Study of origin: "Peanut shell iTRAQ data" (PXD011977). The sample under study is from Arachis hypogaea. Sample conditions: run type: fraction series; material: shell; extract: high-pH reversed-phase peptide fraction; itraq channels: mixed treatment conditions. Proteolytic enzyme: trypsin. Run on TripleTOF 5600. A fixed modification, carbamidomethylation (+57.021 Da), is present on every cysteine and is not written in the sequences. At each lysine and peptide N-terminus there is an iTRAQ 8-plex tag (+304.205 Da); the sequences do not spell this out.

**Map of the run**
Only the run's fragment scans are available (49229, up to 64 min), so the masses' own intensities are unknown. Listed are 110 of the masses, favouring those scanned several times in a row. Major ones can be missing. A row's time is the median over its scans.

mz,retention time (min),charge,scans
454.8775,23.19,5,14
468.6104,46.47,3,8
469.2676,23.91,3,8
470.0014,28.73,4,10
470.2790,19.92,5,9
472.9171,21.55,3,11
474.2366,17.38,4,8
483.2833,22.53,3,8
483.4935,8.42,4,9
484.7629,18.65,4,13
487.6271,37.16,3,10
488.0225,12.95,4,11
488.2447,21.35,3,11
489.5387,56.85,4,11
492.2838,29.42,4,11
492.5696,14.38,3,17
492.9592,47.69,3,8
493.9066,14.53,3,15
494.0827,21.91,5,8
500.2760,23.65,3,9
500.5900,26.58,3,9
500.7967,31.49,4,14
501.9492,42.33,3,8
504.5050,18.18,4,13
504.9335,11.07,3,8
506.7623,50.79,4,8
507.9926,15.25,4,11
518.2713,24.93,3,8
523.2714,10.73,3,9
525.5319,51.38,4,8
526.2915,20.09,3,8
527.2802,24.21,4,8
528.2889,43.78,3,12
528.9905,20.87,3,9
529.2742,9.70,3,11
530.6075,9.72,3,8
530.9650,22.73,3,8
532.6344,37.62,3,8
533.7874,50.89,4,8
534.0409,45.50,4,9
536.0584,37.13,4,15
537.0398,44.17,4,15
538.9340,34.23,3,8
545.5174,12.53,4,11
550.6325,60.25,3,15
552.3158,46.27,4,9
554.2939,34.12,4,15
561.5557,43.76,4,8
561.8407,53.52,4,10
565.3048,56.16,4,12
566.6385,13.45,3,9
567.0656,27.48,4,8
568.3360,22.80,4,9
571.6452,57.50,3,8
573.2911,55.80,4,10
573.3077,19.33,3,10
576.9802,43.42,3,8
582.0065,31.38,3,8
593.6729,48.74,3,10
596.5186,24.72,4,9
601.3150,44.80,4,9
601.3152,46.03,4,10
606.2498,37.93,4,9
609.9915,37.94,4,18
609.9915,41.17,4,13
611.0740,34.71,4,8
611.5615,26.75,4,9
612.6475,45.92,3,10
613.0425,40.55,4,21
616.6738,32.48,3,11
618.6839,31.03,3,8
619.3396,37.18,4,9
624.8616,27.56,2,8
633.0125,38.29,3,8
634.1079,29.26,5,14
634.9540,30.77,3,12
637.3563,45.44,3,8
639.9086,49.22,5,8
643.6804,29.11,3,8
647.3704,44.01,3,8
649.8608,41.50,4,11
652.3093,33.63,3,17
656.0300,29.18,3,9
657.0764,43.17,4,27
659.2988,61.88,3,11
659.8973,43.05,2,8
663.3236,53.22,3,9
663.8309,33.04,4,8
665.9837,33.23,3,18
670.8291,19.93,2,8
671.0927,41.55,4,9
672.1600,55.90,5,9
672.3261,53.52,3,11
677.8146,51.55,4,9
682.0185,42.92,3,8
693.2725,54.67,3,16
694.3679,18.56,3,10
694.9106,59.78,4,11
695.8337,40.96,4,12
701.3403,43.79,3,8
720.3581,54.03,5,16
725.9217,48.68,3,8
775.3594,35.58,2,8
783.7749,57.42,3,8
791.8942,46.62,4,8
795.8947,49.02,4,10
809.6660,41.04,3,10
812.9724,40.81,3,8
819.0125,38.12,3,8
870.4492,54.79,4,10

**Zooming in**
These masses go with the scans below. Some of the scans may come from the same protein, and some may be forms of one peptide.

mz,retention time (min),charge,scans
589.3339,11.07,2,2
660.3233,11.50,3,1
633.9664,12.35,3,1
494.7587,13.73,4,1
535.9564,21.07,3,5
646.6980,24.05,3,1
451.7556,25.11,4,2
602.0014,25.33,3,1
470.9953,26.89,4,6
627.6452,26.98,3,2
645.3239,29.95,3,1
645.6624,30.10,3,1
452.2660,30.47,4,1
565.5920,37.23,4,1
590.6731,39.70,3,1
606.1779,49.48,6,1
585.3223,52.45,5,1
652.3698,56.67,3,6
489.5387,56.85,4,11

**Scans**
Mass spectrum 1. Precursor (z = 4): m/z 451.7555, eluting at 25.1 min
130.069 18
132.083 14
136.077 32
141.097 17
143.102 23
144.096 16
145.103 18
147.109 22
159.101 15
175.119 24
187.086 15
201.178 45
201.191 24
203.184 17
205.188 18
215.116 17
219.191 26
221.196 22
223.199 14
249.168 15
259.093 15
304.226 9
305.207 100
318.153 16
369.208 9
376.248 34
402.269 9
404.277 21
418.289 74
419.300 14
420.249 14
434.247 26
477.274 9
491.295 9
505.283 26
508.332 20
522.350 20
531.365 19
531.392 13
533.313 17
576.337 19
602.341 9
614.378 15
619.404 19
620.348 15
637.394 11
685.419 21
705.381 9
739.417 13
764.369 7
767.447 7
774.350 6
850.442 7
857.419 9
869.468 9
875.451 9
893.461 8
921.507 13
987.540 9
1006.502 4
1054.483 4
Labelled peaks: 614.378: y2 +YK, 685.419: y3 +A, 434.247: b1 +E, 505.283: b2 +A, 576.337: b3 +A, 705.381: b4 +E, 893.461: b6 +ST, 1006.502: b7 +L, 875.451: b6-H2O, 136.077: immonium Y, 305.207: cleaved tag
First choice: EAAESTLLAYK (0.99)
From: 14-3-3 domain-containing protein (Ahy_A04g017085, A0A445D9X7)

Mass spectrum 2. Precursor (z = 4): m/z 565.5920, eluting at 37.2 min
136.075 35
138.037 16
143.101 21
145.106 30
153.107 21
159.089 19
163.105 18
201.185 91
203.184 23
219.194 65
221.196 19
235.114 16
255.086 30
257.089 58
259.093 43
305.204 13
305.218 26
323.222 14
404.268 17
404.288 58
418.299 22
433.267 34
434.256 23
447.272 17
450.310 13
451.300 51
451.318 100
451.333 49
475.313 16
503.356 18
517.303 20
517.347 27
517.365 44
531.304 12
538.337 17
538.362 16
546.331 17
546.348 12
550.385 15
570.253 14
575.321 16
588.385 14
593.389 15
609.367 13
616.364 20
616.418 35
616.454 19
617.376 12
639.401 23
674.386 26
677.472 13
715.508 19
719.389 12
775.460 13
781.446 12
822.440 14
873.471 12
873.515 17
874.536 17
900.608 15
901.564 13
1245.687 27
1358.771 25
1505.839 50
Labelled peaks: 451.318: y1 +K, 677.472: y3 +IL, 404.288: b1 +V, 517.365: b2 +L, 616.418: b3 +V, 715.508: b4 +V, 901.564: b6 +AN[Deamidated]
First choice: VLVVAN[Deamidated]PANTNALILK (0.70) / VLVVANPANTN[Deamidated]ALILK (0.05) / VLVVANPAN[Deamidated]TNALILK (0.05) / VLVVANPANTNALILK isolated at M+1 (0.05) / other (0.15)
From: malate dehydrogenase (Ahy_B09g097821, A0A444XPX7)

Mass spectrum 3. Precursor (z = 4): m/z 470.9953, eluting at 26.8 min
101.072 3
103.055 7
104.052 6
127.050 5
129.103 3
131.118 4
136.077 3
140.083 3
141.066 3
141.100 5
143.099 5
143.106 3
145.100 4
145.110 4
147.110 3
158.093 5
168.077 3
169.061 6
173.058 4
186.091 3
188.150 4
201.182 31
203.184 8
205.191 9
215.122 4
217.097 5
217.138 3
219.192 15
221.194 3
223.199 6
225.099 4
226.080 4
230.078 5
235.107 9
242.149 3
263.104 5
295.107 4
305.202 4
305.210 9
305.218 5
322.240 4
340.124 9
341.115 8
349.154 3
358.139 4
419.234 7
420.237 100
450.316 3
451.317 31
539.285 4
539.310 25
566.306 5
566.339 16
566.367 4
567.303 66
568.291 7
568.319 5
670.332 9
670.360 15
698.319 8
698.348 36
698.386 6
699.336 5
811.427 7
Labelled peaks: 451.317: y1 +K, 566.339: y2 +D, 420.237: b1 +D, 567.303: b2 +F, 698.348: b3 +M, 811.427: b4 +I, 539.310: a2, 670.360: a3, 173.058: GD internal, 230.078: GGD internal, 235.107: DF-CO internal, 242.149: IQ internal, 263.104: DF internal, 358.139: QGGD internal, 101.072: immonium Q, 104.052: immonium M, 305.210: cleaved tag
First choice: DFMIQGGDFDK (0.99)
From: Peptidyl-prolyl cis-trans isomerase (DS421_19g668240, A0A6B9VCV4)

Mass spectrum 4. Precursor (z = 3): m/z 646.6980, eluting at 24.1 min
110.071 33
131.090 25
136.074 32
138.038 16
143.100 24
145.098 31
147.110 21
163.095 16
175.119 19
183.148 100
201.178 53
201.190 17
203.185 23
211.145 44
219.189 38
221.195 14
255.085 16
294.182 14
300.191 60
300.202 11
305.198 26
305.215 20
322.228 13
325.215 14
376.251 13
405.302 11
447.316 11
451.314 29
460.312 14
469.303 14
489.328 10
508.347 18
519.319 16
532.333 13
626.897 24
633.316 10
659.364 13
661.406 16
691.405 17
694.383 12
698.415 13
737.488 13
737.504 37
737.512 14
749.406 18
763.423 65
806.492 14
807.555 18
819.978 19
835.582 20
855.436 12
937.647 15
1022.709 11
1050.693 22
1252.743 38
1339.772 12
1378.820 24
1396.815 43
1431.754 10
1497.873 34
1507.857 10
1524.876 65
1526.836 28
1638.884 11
Labelled peaks: 300.191: y3 +PIA, 737.512: b1 +K, 937.647: b3 +VT, 469.303: b3 2+, 1050.693: b4 +I, 1252.743: b6 +SD, 626.897: b6 2+, 1339.772: b7 +S, 1396.815: b8 +G, 763.423: b9 2+ +E, 1638.884: b10 +L, 819.978: b10 2+, 460.312: b3-H2O 2+, 661.406: b7-H2O 2+, 1378.820: b8-H2O, 1507.857: b9-H2O, 1022.709: a4, 305.215: cleaved tag
First choice: KVTISDSGELPIA (0.99)
From: Peptidyl-prolyl cis-trans isomerase (DS421_19g668240, A0A6B9VCV4)

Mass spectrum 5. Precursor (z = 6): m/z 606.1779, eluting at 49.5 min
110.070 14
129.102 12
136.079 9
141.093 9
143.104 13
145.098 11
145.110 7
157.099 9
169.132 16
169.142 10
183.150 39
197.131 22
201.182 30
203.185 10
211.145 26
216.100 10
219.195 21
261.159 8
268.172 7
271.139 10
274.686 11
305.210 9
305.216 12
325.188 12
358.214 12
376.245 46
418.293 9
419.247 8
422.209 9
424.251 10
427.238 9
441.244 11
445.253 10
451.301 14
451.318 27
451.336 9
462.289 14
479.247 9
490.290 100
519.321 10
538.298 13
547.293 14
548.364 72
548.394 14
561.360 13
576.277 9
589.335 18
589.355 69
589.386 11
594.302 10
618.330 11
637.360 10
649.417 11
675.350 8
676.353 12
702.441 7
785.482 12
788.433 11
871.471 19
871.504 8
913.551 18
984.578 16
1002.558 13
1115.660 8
Labelled peaks: 451.318: y1 +K, 548.364: y2 +P, 274.686: y2 2+, 649.417: y3 +T, 376.245: b1 +A, 490.290: b2 +N, 589.355: b3 +V, 785.482: b5 +PV, 913.551: b7 +AG, 702.441: y4-H2O, 589.335: y8-H2O 2+, 462.289: a2, 561.360: a3, 271.139: GVN internal, 325.188: PVAG internal, 358.214: PLF internal, 424.251: PVAGV internal, 538.298: PVAGVN internal, 547.293: PVVGGH internal, 110.070: immonium H, 305.210: cleaved tag
First choice: ANVPVAGVNVPVVGGHAGITILPLFSQATPK (0.90)
From: Malate dehydrogenase (Ahy_A03g014799, A0A445DYK2)

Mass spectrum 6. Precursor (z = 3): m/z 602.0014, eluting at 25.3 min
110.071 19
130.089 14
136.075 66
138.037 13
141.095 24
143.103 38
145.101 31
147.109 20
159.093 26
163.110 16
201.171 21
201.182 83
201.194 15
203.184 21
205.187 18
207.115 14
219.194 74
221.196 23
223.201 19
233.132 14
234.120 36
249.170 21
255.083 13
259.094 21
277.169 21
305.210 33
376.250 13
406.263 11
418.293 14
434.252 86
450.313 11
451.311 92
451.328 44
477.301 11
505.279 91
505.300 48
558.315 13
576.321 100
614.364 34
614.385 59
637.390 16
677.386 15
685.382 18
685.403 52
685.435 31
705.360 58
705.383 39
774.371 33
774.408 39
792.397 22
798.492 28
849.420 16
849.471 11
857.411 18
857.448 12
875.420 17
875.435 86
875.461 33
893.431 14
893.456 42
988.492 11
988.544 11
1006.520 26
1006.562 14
The same neutral mass as scan 1, at another charge and at about the same time. Recurring here: scan 1's b1, b4, b6, b7, y2 and y3.
Labelled peaks: 451.311: y1 +K, 614.385: y2 +Y, 685.403: y3 +A, 798.492: y4 +L, 434.252: b1 +E, 505.300: b2 +A, 576.321: b3 +A, 705.383: b4 +E, 792.397: b5 +S, 893.456: b6 +T, 1006.520: b7 +L, 677.386: y10-NH3 2+, 558.315: b3-H2O, 774.408: b5-H2O, 875.435: b6-H2O, 988.544: b7-H2O, 406.263: a1, 477.301: a2, 136.075: immonium Y, 305.210: cleaved tag
First choice: EAAESTLLAYK (0.99)
From: 14-3-3 domain-containing protein (Ahy_A04g017085, A0A445D9X7)

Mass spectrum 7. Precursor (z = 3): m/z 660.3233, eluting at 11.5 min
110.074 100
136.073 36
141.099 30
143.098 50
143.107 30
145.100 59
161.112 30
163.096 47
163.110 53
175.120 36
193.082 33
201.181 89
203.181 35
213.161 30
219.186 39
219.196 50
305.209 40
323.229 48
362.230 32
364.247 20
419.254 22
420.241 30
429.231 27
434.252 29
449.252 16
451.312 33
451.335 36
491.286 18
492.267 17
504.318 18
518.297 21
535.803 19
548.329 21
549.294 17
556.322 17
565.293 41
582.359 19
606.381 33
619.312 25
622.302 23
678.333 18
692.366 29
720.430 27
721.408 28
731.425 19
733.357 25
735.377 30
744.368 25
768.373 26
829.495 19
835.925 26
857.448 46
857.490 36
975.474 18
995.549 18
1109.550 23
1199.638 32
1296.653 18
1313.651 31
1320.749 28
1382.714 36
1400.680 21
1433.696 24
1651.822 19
Labelled peaks: 193.082: y2 +SS, 492.267: y5 +LSV, 606.381: b3 +TLS, 720.430: b4 +N, 857.490: b5 +H, 429.231: b5 2+, 535.803: b7 2+ +VN, 1199.638: b8 +E, 1313.651: b9 +N, 1400.680: b10 +S, 744.368: b11 2+ +S, 678.333: y13-H2O 2+, 420.241: b5-H2O 2+, 1296.653: b9-NH3, 1382.714: b10-H2O, 692.366: b10-NH3 2+, 735.377: b11-H2O 2+, 835.925: b13-NH3 2+, 829.495: a5, 110.074: immonium H, 305.209: cleaved tag
First choice: TLSNHVNENSSLSVSS (0.99)
From: Xaa-Pro dipeptidase (Ahy_B03g064700, A0A445A065)

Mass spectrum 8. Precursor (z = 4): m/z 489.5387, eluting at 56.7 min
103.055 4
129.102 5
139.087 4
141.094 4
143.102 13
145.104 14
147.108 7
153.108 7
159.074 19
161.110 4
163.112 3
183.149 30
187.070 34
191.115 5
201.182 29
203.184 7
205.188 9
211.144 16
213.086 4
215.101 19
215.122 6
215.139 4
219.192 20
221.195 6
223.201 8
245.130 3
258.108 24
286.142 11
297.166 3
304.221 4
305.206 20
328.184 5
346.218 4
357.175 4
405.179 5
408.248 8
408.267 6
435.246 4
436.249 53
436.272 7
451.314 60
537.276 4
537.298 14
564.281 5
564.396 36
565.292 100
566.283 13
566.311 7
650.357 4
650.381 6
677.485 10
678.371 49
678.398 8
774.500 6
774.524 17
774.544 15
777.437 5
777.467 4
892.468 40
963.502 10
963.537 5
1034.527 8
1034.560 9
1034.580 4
Labelled peaks: 451.314: y1 +K, 564.396: y2 +L, 677.485: y3 +L, 774.544: y4 +P, 436.249: b1 +M, 565.292: b2 +E, 678.371: b3 +L, 777.437: b4 +V, 892.468: b5 +D, 963.502: b6 +A, 1034.527: b7 +A, 408.248: a1, 537.298: a2, 650.381: a3, 159.074: DA-CO internal, 183.149: PL-CO internal, 187.070: DA internal, 211.144: PL internal, 215.101: VD internal, 245.130: FP internal, 258.108: DAA internal, 286.142: VDA internal, 328.184: LVD internal, 357.175: VDAA internal, 405.179: DAAF internal, 305.206: cleaved tag
First choice: MELVDAAFPLLK (0.99)
From: malate dehydrogenase (Ahy_B09g097821, A0A444XPX7)

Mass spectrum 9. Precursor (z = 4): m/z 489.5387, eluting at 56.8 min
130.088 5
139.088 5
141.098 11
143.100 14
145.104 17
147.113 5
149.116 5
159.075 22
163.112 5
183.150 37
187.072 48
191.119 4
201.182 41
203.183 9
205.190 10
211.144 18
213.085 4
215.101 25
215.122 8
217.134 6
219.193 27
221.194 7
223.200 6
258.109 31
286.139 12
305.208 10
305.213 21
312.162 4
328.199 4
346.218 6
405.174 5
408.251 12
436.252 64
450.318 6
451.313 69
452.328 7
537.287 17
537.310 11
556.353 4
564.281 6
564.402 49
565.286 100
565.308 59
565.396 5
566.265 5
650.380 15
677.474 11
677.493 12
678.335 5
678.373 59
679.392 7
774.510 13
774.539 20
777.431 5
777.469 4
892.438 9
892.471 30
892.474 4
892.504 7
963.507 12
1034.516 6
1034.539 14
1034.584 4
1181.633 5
Same precursor as scan 8 and at about the same time. Recurring here: scan 8's b4, b5, b6, b7, y1, y2, y3 and y4.
Labelled peaks: 451.313: y1 +K, 564.402: y2 +L, 677.493: y3 +L, 774.539: y4 +P, 436.252: b1 +M, 565.286: b2 +E, 678.373: b3 +L, 777.431: b4 +V, 892.474: b5 +D, 963.507: b6 +A, 1034.539: b7 +A, 1181.633: b8 +F, 408.251: a1, 537.310: a2, 650.380: a3, 159.075: DA-CO internal, 183.150: PL-CO internal, 187.072: DA internal, 211.144: PL internal, 215.101: VD internal, 258.109: DAA internal, 286.139: VDA internal, 405.174: DAAF internal, 305.213: cleaved tag, 565.396: y2 iso1
First choice: MELVDAAFPLLK (0.99)
From: malate dehydrogenase (Ahy_B09g097821, A0A444XPX7)

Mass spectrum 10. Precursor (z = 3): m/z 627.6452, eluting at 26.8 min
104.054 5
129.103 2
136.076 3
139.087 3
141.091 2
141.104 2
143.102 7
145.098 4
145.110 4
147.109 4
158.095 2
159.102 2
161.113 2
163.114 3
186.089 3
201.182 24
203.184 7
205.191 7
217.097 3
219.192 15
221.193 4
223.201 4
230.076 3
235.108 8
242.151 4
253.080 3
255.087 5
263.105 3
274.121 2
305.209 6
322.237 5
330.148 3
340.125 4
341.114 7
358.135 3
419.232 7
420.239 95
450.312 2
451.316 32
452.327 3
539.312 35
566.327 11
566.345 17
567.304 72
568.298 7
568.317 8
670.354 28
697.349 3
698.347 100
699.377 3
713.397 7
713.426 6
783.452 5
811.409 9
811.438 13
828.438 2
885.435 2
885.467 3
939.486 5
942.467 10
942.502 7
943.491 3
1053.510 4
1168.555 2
The same neutral mass as scan 3, at another charge and at about the same time. The peaks in common include that scan's b1, b2, b3, b4, y1 and y2.
Labelled peaks: 451.316: y1 +K, 566.345: y2 +D, 828.438: y4 +DF, 885.467: y5 +G, 942.467: y6 +G, 420.239: b1 +D, 567.304: b2 +F, 698.347: b3 +M, 811.438: b4 +I, 939.486: b5 +Q, 1168.555: b8 +GGD, 811.409: y4-NH3, 539.312: a2, 670.354: a3, 158.095: QG-CO internal, 186.089: QG internal, 230.076: GGD internal, 235.108: DF-CO internal, 242.151: IQ internal, 263.105: DF internal, 358.135: QGGD internal, 104.054: immonium M, 305.209: cleaved tag, 452.327: y1 iso1, 568.298: b2 iso1, 568.317: b2 iso1
First choice: DFMIQGGDFDK (0.99)
From: Peptidyl-prolyl cis-trans isomerase (DS421_19g668240, A0A6B9VCV4)

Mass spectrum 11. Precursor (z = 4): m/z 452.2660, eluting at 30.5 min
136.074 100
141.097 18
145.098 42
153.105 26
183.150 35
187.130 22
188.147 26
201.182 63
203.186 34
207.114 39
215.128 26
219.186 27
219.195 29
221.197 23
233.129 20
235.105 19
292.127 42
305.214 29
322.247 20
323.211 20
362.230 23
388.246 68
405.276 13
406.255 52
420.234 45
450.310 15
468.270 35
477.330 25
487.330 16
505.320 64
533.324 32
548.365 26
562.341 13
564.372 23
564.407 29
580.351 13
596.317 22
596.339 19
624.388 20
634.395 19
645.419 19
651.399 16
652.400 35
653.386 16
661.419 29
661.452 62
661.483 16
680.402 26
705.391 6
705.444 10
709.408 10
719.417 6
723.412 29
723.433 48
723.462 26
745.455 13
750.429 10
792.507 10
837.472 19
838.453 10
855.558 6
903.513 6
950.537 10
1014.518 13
Labelled peaks: 564.407: y2 +LK, 661.452: y3 +P, 792.507: y4 +M, 406.255: b1 +T, 505.320: b2 +V, 652.400: b3 +F, 723.433: b4 +A, 1014.518: b6 +YQ, 388.246: y4-NH3 2+, 903.513: y5-NH3, 487.330: b2-H2O, 634.395: b3-H2O, 705.444: b4-H2O, 477.330: a2, 624.388: a3, 136.074: immonium Y, 305.214: cleaved tag
First choice: TVFAYQMPLK (0.99)
From: RRM domain-containing protein (Ahy_B10g104299, A0A444X554)

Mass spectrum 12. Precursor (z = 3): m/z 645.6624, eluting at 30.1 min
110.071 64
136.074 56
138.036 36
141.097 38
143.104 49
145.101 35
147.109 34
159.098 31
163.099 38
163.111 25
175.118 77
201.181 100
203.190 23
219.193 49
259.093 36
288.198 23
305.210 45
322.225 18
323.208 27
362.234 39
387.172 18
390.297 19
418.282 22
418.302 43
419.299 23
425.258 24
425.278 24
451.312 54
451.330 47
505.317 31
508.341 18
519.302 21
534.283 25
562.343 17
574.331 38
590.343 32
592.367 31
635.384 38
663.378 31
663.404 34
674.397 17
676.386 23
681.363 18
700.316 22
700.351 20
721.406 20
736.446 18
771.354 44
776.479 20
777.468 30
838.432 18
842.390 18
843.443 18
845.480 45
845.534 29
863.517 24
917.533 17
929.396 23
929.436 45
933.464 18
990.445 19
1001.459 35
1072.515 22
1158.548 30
Labelled peaks: 175.118: y1 +R, 288.198: y2 +I, 425.258: y3 +H, 700.316: y5 +CD, 771.354: y6 +A, 842.390: y7 +A, 929.436: y8 +S, 1158.548: y11 +SAA, 418.302: b1 +L, 505.317: b2 +S, 592.367: b3 +S, 663.404: b4 +A, 776.479: b5 +L, 863.517: b6 +S, 574.331: b3-H2O, 845.480: b6-H2O, 390.297: a1, 110.071: immonium H, 305.210: cleaved tag, 419.299: b1 iso1
First choice: LSSALSAASAACDHIR isolated at M+1 (0.99)
From: malate dehydrogenase (Ahy_B09g097821, A0A444XPX7)

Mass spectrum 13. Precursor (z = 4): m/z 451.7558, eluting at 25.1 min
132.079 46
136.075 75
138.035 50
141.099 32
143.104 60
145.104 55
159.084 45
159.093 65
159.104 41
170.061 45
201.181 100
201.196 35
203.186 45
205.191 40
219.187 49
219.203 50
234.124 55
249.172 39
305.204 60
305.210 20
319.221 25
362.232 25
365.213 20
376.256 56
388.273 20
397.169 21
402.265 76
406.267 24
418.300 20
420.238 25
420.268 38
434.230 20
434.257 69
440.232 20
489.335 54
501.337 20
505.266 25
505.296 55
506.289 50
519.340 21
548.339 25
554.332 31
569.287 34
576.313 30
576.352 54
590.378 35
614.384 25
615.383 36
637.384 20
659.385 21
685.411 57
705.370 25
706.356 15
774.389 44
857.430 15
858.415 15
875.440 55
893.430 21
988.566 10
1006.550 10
Same precursor as scan 1 and at about the same time. The peaks in common include scan 1's b1, b2, b4, y2 and y3.
Labelled peaks: 614.384: y2 +YK, 685.411: y3 +A, 434.257: b1 +E, 505.296: b2 +A, 576.313: b3 +A, 705.370: b4 +E, 893.430: b6 +ST, 1006.550: b7 +L, 774.389: b5-H2O, 875.440: b6-H2O, 406.267: a1, 548.339: a3, 136.075: immonium Y, 305.210: cleaved tag
First choice: EAAESTLLAYK (0.99)
From: 14-3-3 domain-containing protein (Ahy_A04g017085, A0A445D9X7)

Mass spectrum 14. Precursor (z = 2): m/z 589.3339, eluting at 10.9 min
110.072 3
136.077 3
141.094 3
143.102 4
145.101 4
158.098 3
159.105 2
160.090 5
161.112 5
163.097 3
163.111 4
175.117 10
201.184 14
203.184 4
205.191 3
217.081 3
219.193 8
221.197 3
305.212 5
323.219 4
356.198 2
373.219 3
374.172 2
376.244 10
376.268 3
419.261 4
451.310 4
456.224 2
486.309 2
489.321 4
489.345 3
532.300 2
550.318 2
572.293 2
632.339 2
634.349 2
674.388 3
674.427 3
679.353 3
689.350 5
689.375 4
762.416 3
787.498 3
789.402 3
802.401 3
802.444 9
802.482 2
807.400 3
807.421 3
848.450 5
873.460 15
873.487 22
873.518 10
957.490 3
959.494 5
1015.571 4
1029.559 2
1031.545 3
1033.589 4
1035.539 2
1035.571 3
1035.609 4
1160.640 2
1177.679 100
Labelled peaks: 175.117: y1 +R, 632.339: y5, 689.350: y6 +G, 802.444: y7 +L, 376.244: b1 +A, 489.345: b2 +L, 674.427: b4 +GQ, 787.498: b5 +I, 158.098: y1-NH3, 374.172: y3-NH3, 1177.679: prec, 305.212: cleaved tag
First choice: ALGQISER (0.90)
From: malate dehydrogenase (Ahy_B09g097821, A0A444XPX7)

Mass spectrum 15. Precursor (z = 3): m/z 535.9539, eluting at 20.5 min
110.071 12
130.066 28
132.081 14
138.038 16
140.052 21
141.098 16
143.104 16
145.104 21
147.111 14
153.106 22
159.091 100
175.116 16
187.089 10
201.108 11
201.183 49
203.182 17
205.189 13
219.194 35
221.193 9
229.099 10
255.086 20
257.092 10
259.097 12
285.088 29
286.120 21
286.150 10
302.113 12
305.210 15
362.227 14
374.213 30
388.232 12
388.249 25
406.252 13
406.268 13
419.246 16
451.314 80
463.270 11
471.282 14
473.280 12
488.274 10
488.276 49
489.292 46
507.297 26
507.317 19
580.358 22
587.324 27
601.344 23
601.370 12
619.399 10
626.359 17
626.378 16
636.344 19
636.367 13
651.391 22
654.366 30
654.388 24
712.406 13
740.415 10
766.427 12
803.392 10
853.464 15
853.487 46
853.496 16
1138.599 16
Labelled peaks: 451.314: y1 +K, 580.358: y2 +E, 651.391: y3 +A, 766.427: y4 +D, 406.268: b1 +T, 507.317: b2 +T, 654.366: b3 +F, 489.292: b2-H2O, 636.367: b3-H2O, 626.378: a3, 159.091: immonium W, 305.210: cleaved tag
First choice: TTFWDAEK (0.99)
From: Copper transport protein (Ahy_A09g042585, A0A444XRZ2)

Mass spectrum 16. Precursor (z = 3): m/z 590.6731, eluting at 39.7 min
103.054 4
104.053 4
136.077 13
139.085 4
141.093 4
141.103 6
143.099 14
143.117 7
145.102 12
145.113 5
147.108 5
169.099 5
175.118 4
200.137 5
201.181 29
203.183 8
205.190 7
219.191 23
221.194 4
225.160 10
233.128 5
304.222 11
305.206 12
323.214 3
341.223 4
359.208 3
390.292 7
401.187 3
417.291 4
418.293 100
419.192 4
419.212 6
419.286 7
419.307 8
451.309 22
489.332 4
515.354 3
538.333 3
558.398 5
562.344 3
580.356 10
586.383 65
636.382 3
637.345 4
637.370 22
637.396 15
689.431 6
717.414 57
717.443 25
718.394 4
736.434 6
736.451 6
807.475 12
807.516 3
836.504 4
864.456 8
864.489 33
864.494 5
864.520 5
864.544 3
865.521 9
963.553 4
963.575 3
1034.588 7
Labelled peaks: 451.309: y1 +K, 580.356: y2 +E, 637.370: y3 +G, 736.451: y4 +V, 807.475: y5 +A, 418.293: b1 +L, 515.354: b2 +P, 586.383: b3 +A, 717.414: b4 +M, 864.494: b5 +F, 963.553: b6 +V, 1034.588: b7 +A, 562.344: y2-H2O, 390.292: a1, 558.398: a3, 689.431: a4, 836.504: a5, 141.103: PA-CO internal, 169.099: PA internal, 104.053: immonium M, 305.206: cleaved tag
First choice: LPAMFVAVGEK (0.99)
From: Alpha/beta hydrolase fold-3 domain-containing protein (Ahy_B06g085136, A0A444YTM1)

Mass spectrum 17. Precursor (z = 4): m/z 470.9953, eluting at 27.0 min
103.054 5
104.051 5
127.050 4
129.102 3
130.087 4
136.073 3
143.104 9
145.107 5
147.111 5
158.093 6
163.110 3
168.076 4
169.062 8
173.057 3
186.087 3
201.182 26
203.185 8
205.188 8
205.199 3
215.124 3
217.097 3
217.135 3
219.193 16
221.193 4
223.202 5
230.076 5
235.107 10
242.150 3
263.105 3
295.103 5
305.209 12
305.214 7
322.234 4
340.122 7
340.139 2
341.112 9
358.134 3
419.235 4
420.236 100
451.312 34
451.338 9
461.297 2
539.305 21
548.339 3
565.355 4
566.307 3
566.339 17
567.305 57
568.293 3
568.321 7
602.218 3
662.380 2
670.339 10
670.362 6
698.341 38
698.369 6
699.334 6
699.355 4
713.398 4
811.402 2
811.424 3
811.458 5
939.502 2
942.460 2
Same precursor as scan 3 and at about the same time. Recurring here: scan 3's b1, b2, b3, b4, y1 and y2.
Labelled peaks: 451.312: y1 +K, 566.339: y2 +D, 713.398: y3 +F, 942.460: y6 +GGD, 420.236: b1 +D, 567.305: b2 +F, 698.341: b3 +M, 811.424: b4 +I, 939.502: b5 +Q, 548.339: y2-H2O, 811.402: y4-NH3, 539.305: a2, 670.362: a3, 158.093: QG-CO internal, 173.057: GD internal, 186.087: QG internal, 230.076: GGD internal, 242.150: IQ internal, 358.134: QGGD internal, 104.051: immonium M, 305.209: cleaved tag, 699.334: b3 iso1, 699.355: b3 iso1
First choice: DFMIQGGDFDK (0.99)
From: Peptidyl-prolyl cis-trans isomerase (DS421_19g668240, A0A6B9VCV4)

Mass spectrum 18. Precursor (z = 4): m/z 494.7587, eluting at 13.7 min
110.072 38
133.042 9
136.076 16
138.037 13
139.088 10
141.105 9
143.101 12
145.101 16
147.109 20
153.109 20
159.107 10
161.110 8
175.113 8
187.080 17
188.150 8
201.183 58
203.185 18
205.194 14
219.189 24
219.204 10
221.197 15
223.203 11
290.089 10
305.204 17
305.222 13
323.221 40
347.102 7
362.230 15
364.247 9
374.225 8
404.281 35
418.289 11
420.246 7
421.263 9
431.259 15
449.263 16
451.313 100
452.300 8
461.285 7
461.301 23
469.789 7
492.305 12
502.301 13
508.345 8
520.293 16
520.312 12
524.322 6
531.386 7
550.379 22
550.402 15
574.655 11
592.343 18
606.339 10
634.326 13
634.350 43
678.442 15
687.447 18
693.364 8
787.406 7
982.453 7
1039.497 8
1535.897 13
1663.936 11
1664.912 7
Labelled peaks: 451.313: y1 +K, 550.379: y2 +V, 678.442: y4 +GA, 404.281: b1 +V, 461.301: b2 +G, 592.343: b3 +M, 693.364: b4 +T, 982.453: b6 +CE, 1039.497: b7 +G, 347.102: CEG internal, 133.042: immonium C(cam)
First choice: VGMTCEGCVGAVK (0.99)
From: Copper transport protein (Ahy_A09g042585, A0A444XRZ2)

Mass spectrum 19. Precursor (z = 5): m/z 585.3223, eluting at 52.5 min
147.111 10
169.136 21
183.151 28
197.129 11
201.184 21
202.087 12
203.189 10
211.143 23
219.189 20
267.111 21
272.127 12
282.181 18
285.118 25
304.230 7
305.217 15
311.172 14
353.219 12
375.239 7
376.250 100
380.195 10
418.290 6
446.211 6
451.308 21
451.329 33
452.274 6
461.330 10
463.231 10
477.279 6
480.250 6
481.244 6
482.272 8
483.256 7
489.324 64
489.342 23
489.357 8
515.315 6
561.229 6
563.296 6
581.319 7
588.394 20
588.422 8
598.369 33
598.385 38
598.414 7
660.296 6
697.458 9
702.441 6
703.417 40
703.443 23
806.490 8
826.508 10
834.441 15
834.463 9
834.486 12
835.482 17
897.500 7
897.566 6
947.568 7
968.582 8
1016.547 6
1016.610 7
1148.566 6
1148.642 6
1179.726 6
Labelled peaks: 451.308: y1 +K, 598.385: y2 +F, 697.458: y3 +V, 826.508: y4 +E, 897.566: y5 +A, 968.582: y6 +A, 376.250: b1 +A, 489.342: b2 +L, 588.394: b3 +V, 702.441: b4 +N, 1016.547: b7-NH3, 461.330: a2, 272.127: AAE internal, 282.181: PIA internal, 311.172: NPV internal, 353.219: PIAA internal, 446.211: NMIS internal, 305.217: cleaved tag
First choice: ALVNMISNPVNSTVPIAAEVFK (0.90)
From: Malate dehydrogenase (Ahy_A03g014799, A0A445DYK2)

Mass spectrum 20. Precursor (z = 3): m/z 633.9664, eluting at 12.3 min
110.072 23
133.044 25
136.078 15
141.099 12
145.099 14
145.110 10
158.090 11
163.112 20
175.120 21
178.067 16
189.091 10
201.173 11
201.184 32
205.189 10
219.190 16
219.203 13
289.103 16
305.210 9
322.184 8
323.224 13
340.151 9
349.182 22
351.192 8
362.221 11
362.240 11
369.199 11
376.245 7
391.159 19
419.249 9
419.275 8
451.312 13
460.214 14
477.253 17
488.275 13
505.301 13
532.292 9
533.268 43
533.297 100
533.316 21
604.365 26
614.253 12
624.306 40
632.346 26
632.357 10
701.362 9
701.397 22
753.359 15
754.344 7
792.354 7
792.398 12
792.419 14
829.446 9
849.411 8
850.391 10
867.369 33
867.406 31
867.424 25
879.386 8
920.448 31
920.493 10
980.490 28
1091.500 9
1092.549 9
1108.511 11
Labelled peaks: 175.120: y1 +R, 349.182: y3 +SS, 477.253: y4 +Q, 624.306: y5 +F, 753.359: y6 +E, 867.406: y7 +N, 980.490: y8 +I, 1108.511: y9 +Q, 362.240: b1 +G, 419.249: b2 +G, 533.297: b3 +N, 632.357: b4 +V, 792.398: b5 +C, 920.448: b6 +Q, 158.090: y1-NH3, 460.214: y4-NH3, 849.411: y7-H2O, 850.391: y7-NH3, 1091.500: y9-NH3, 505.301: a3, 604.365: a4, 391.159: NEF internal, 133.044: immonium C(cam), 305.210: cleaved tag
First choice: GGNVCQINEFQSSR (0.99)
From: Subtilisin-like protease (Ahy_B04g073487, A0A444ZQI7)

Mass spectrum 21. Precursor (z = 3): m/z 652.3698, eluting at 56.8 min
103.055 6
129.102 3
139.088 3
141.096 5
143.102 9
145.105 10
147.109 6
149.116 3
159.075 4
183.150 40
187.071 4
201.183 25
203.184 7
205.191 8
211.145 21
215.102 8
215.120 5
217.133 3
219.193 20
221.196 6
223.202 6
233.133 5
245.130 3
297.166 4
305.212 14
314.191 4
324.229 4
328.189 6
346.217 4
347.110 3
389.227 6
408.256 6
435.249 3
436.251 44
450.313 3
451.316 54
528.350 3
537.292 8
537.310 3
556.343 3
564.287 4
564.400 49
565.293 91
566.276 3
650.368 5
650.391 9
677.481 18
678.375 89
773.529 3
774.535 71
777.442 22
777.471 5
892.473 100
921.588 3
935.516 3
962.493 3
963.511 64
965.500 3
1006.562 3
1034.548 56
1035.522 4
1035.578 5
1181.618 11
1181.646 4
The same neutral mass as scan 8, in a different charge state and at about the same time. Shared peaks include that scan's b4, b5, b6, b7, y1, y2, y3 and y4.
Labelled peaks: 451.316: y1 +K, 564.400: y2 +L, 677.481: y3 +L, 774.535: y4 +P, 921.588: y5 +F, 436.251: b1 +M, 565.293: b2 +E, 678.375: b3 +L, 777.442: b4 +V, 892.473: b5 +D, 963.511: b6 +A, 1034.548: b7 +A, 1181.618: b8 +F, 408.256: a1, 537.292: a2, 650.391: a3, 935.516: a6, 1006.562: a7, 159.075: DA-CO internal, 183.150: PL-CO internal, 187.071: DA internal, 211.145: PL internal, 215.102: VD internal, 217.133: FP-CO internal, 245.130: FP internal, 324.229: PLL internal, 328.189: LVD internal, 305.212: cleaved tag
First choice: MELVDAAFPLLK (0.99)
From: malate dehydrogenase (Ahy_B09g097821, A0A444XPX7)

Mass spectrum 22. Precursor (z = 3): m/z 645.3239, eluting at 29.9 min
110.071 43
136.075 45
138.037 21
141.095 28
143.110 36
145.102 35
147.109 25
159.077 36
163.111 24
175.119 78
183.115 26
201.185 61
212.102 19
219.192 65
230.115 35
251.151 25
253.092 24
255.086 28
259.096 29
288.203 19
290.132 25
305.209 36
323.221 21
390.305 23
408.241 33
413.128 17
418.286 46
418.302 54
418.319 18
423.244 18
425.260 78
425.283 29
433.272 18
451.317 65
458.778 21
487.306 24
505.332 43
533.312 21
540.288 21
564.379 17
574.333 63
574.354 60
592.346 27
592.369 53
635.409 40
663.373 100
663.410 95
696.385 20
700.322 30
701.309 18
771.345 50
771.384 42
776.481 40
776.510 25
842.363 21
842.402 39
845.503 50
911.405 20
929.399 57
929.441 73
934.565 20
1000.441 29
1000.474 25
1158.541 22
Labelled peaks: 175.119: y1 +R, 288.203: y2 +I, 425.260: y3 +H, 540.288: y4 +D, 700.322: y5 +C, 771.345: y6 +A, 842.402: y7 +A, 929.441: y8 +S, 1000.474: y9 +A, 1158.541: y11 +SA, 418.302: b1 +L, 505.332: b2 +S, 592.369: b3 +S, 663.410: b4 +A, 776.481: b5 +L, 934.565: b7 +SA, 408.241: y3-NH3, 911.405: y8-H2O, 487.306: b2-H2O, 574.354: b3-H2O, 845.503: b6-H2O, 390.305: a1, 564.379: a3, 635.409: a4, 159.077: SA internal, 212.102: SAA-H2O internal, 230.115: SAA internal, 251.151: HI internal, 253.092: DH internal, 413.128: CDH internal, 110.071: immonium H
First choice: LSSALSAASAACDHIR (0.99)
From: malate dehydrogenase (Ahy_B09g097821, A0A444XPX7)

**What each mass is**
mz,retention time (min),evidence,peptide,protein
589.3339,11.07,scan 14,ALGQISER,malate dehydrogenase (A0A444XPX7)
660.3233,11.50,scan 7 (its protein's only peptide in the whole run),TLSNHVNENSSLSVSS,Xaa-Pro dipeptidase (A0A445A065) (rests on one peptide)
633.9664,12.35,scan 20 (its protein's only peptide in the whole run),GGNVCQINEFQSSR,Subtilisin-like protease (A0A444ZQI7) (rests on one peptide)
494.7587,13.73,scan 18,VGMTCEGCVGAVK,Copper transport protein (A0A444XRZ2)
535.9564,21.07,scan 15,TTFWDAEK,Copper transport protein (A0A444XRZ2)
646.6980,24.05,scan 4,KVTISDSGELPIA,Peptidyl-prolyl cis-trans isomerase (A0A6B9VCV4)
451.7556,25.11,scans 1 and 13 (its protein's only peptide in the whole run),EAAESTLLAYK,14-3-3 domain-containing protein (A0A445D9X7) (rests on one peptide)
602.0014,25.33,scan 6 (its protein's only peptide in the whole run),EAAESTLLAYK,14-3-3 domain-containing protein (A0A445D9X7) (rests on one peptide)
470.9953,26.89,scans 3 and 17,DFMIQGGDFDK,Peptidyl-prolyl cis-trans isomerase (A0A6B9VCV4)
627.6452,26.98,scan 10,DFMIQGGDFDK,Peptidyl-prolyl cis-trans isomerase (A0A6B9VCV4)
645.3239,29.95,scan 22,LSSALSAASAACDHIR,malate dehydrogenase (A0A444XPX7)
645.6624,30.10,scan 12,LSSALSAASAACDHIR isolated at M+1,malate dehydrogenase (A0A444XPX7)
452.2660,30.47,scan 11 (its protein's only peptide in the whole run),TVFAYQMPLK,RRM domain-containing protein (A0A444X554) (rests on one peptide)
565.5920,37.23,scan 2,VLVVAN[Deamidated]PANTNALILK (modification uncertain),malate dehydrogenase (A0A444XPX7)
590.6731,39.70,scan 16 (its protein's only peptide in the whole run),LPAMFVAVGEK,Alpha/beta hydrolase fold-3 domain-containing protein (A0A444YTM1) (rests on one peptide)
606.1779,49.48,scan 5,ANVPVAGVNVPVVGGHAGITILPLFSQATPK,Malate dehydrogenase (A0A445DYK2)
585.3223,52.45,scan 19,ALVNMISNPVNSTVPIAAEVFK,Malate dehydrogenase (A0A445DYK2)
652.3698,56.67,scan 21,MELVDAAFPLLK,malate dehydrogenase (A0A444XPX7)
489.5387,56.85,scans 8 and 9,MELVDAAFPLLK,malate dehydrogenase (A0A444XPX7)

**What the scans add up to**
- Scans 2, 8, 9, 12, 14, 21 and 22: 4 peptides of malate dehydrogenase (Ahy_B09g097821, A0A444XPX7). These scans cover residues 56-67, 127-142, 164-171 and 241-256 of its 420 residues.
- Scans 3, 4, 10 and 17: 2 peptides of Peptidyl-prolyl cis-trans isomerase (DS421_19g668240, A0A6B9VCV4). These scans cover residues 151-161 and 248-260 of its 260 residues.
- Scans 5 and 19: 2 peptides of Malate dehydrogenase (Ahy_A03g014799, A0A445DYK2). These scans cover residues 144-165 and 194-224 of its 345 residues.
- Scans 15 and 18: 2 peptides of Copper transport protein (Ahy_A09g042585, A0A444XRZ2). These scans cover residues 9-21 and 64-71 of its 74 residues.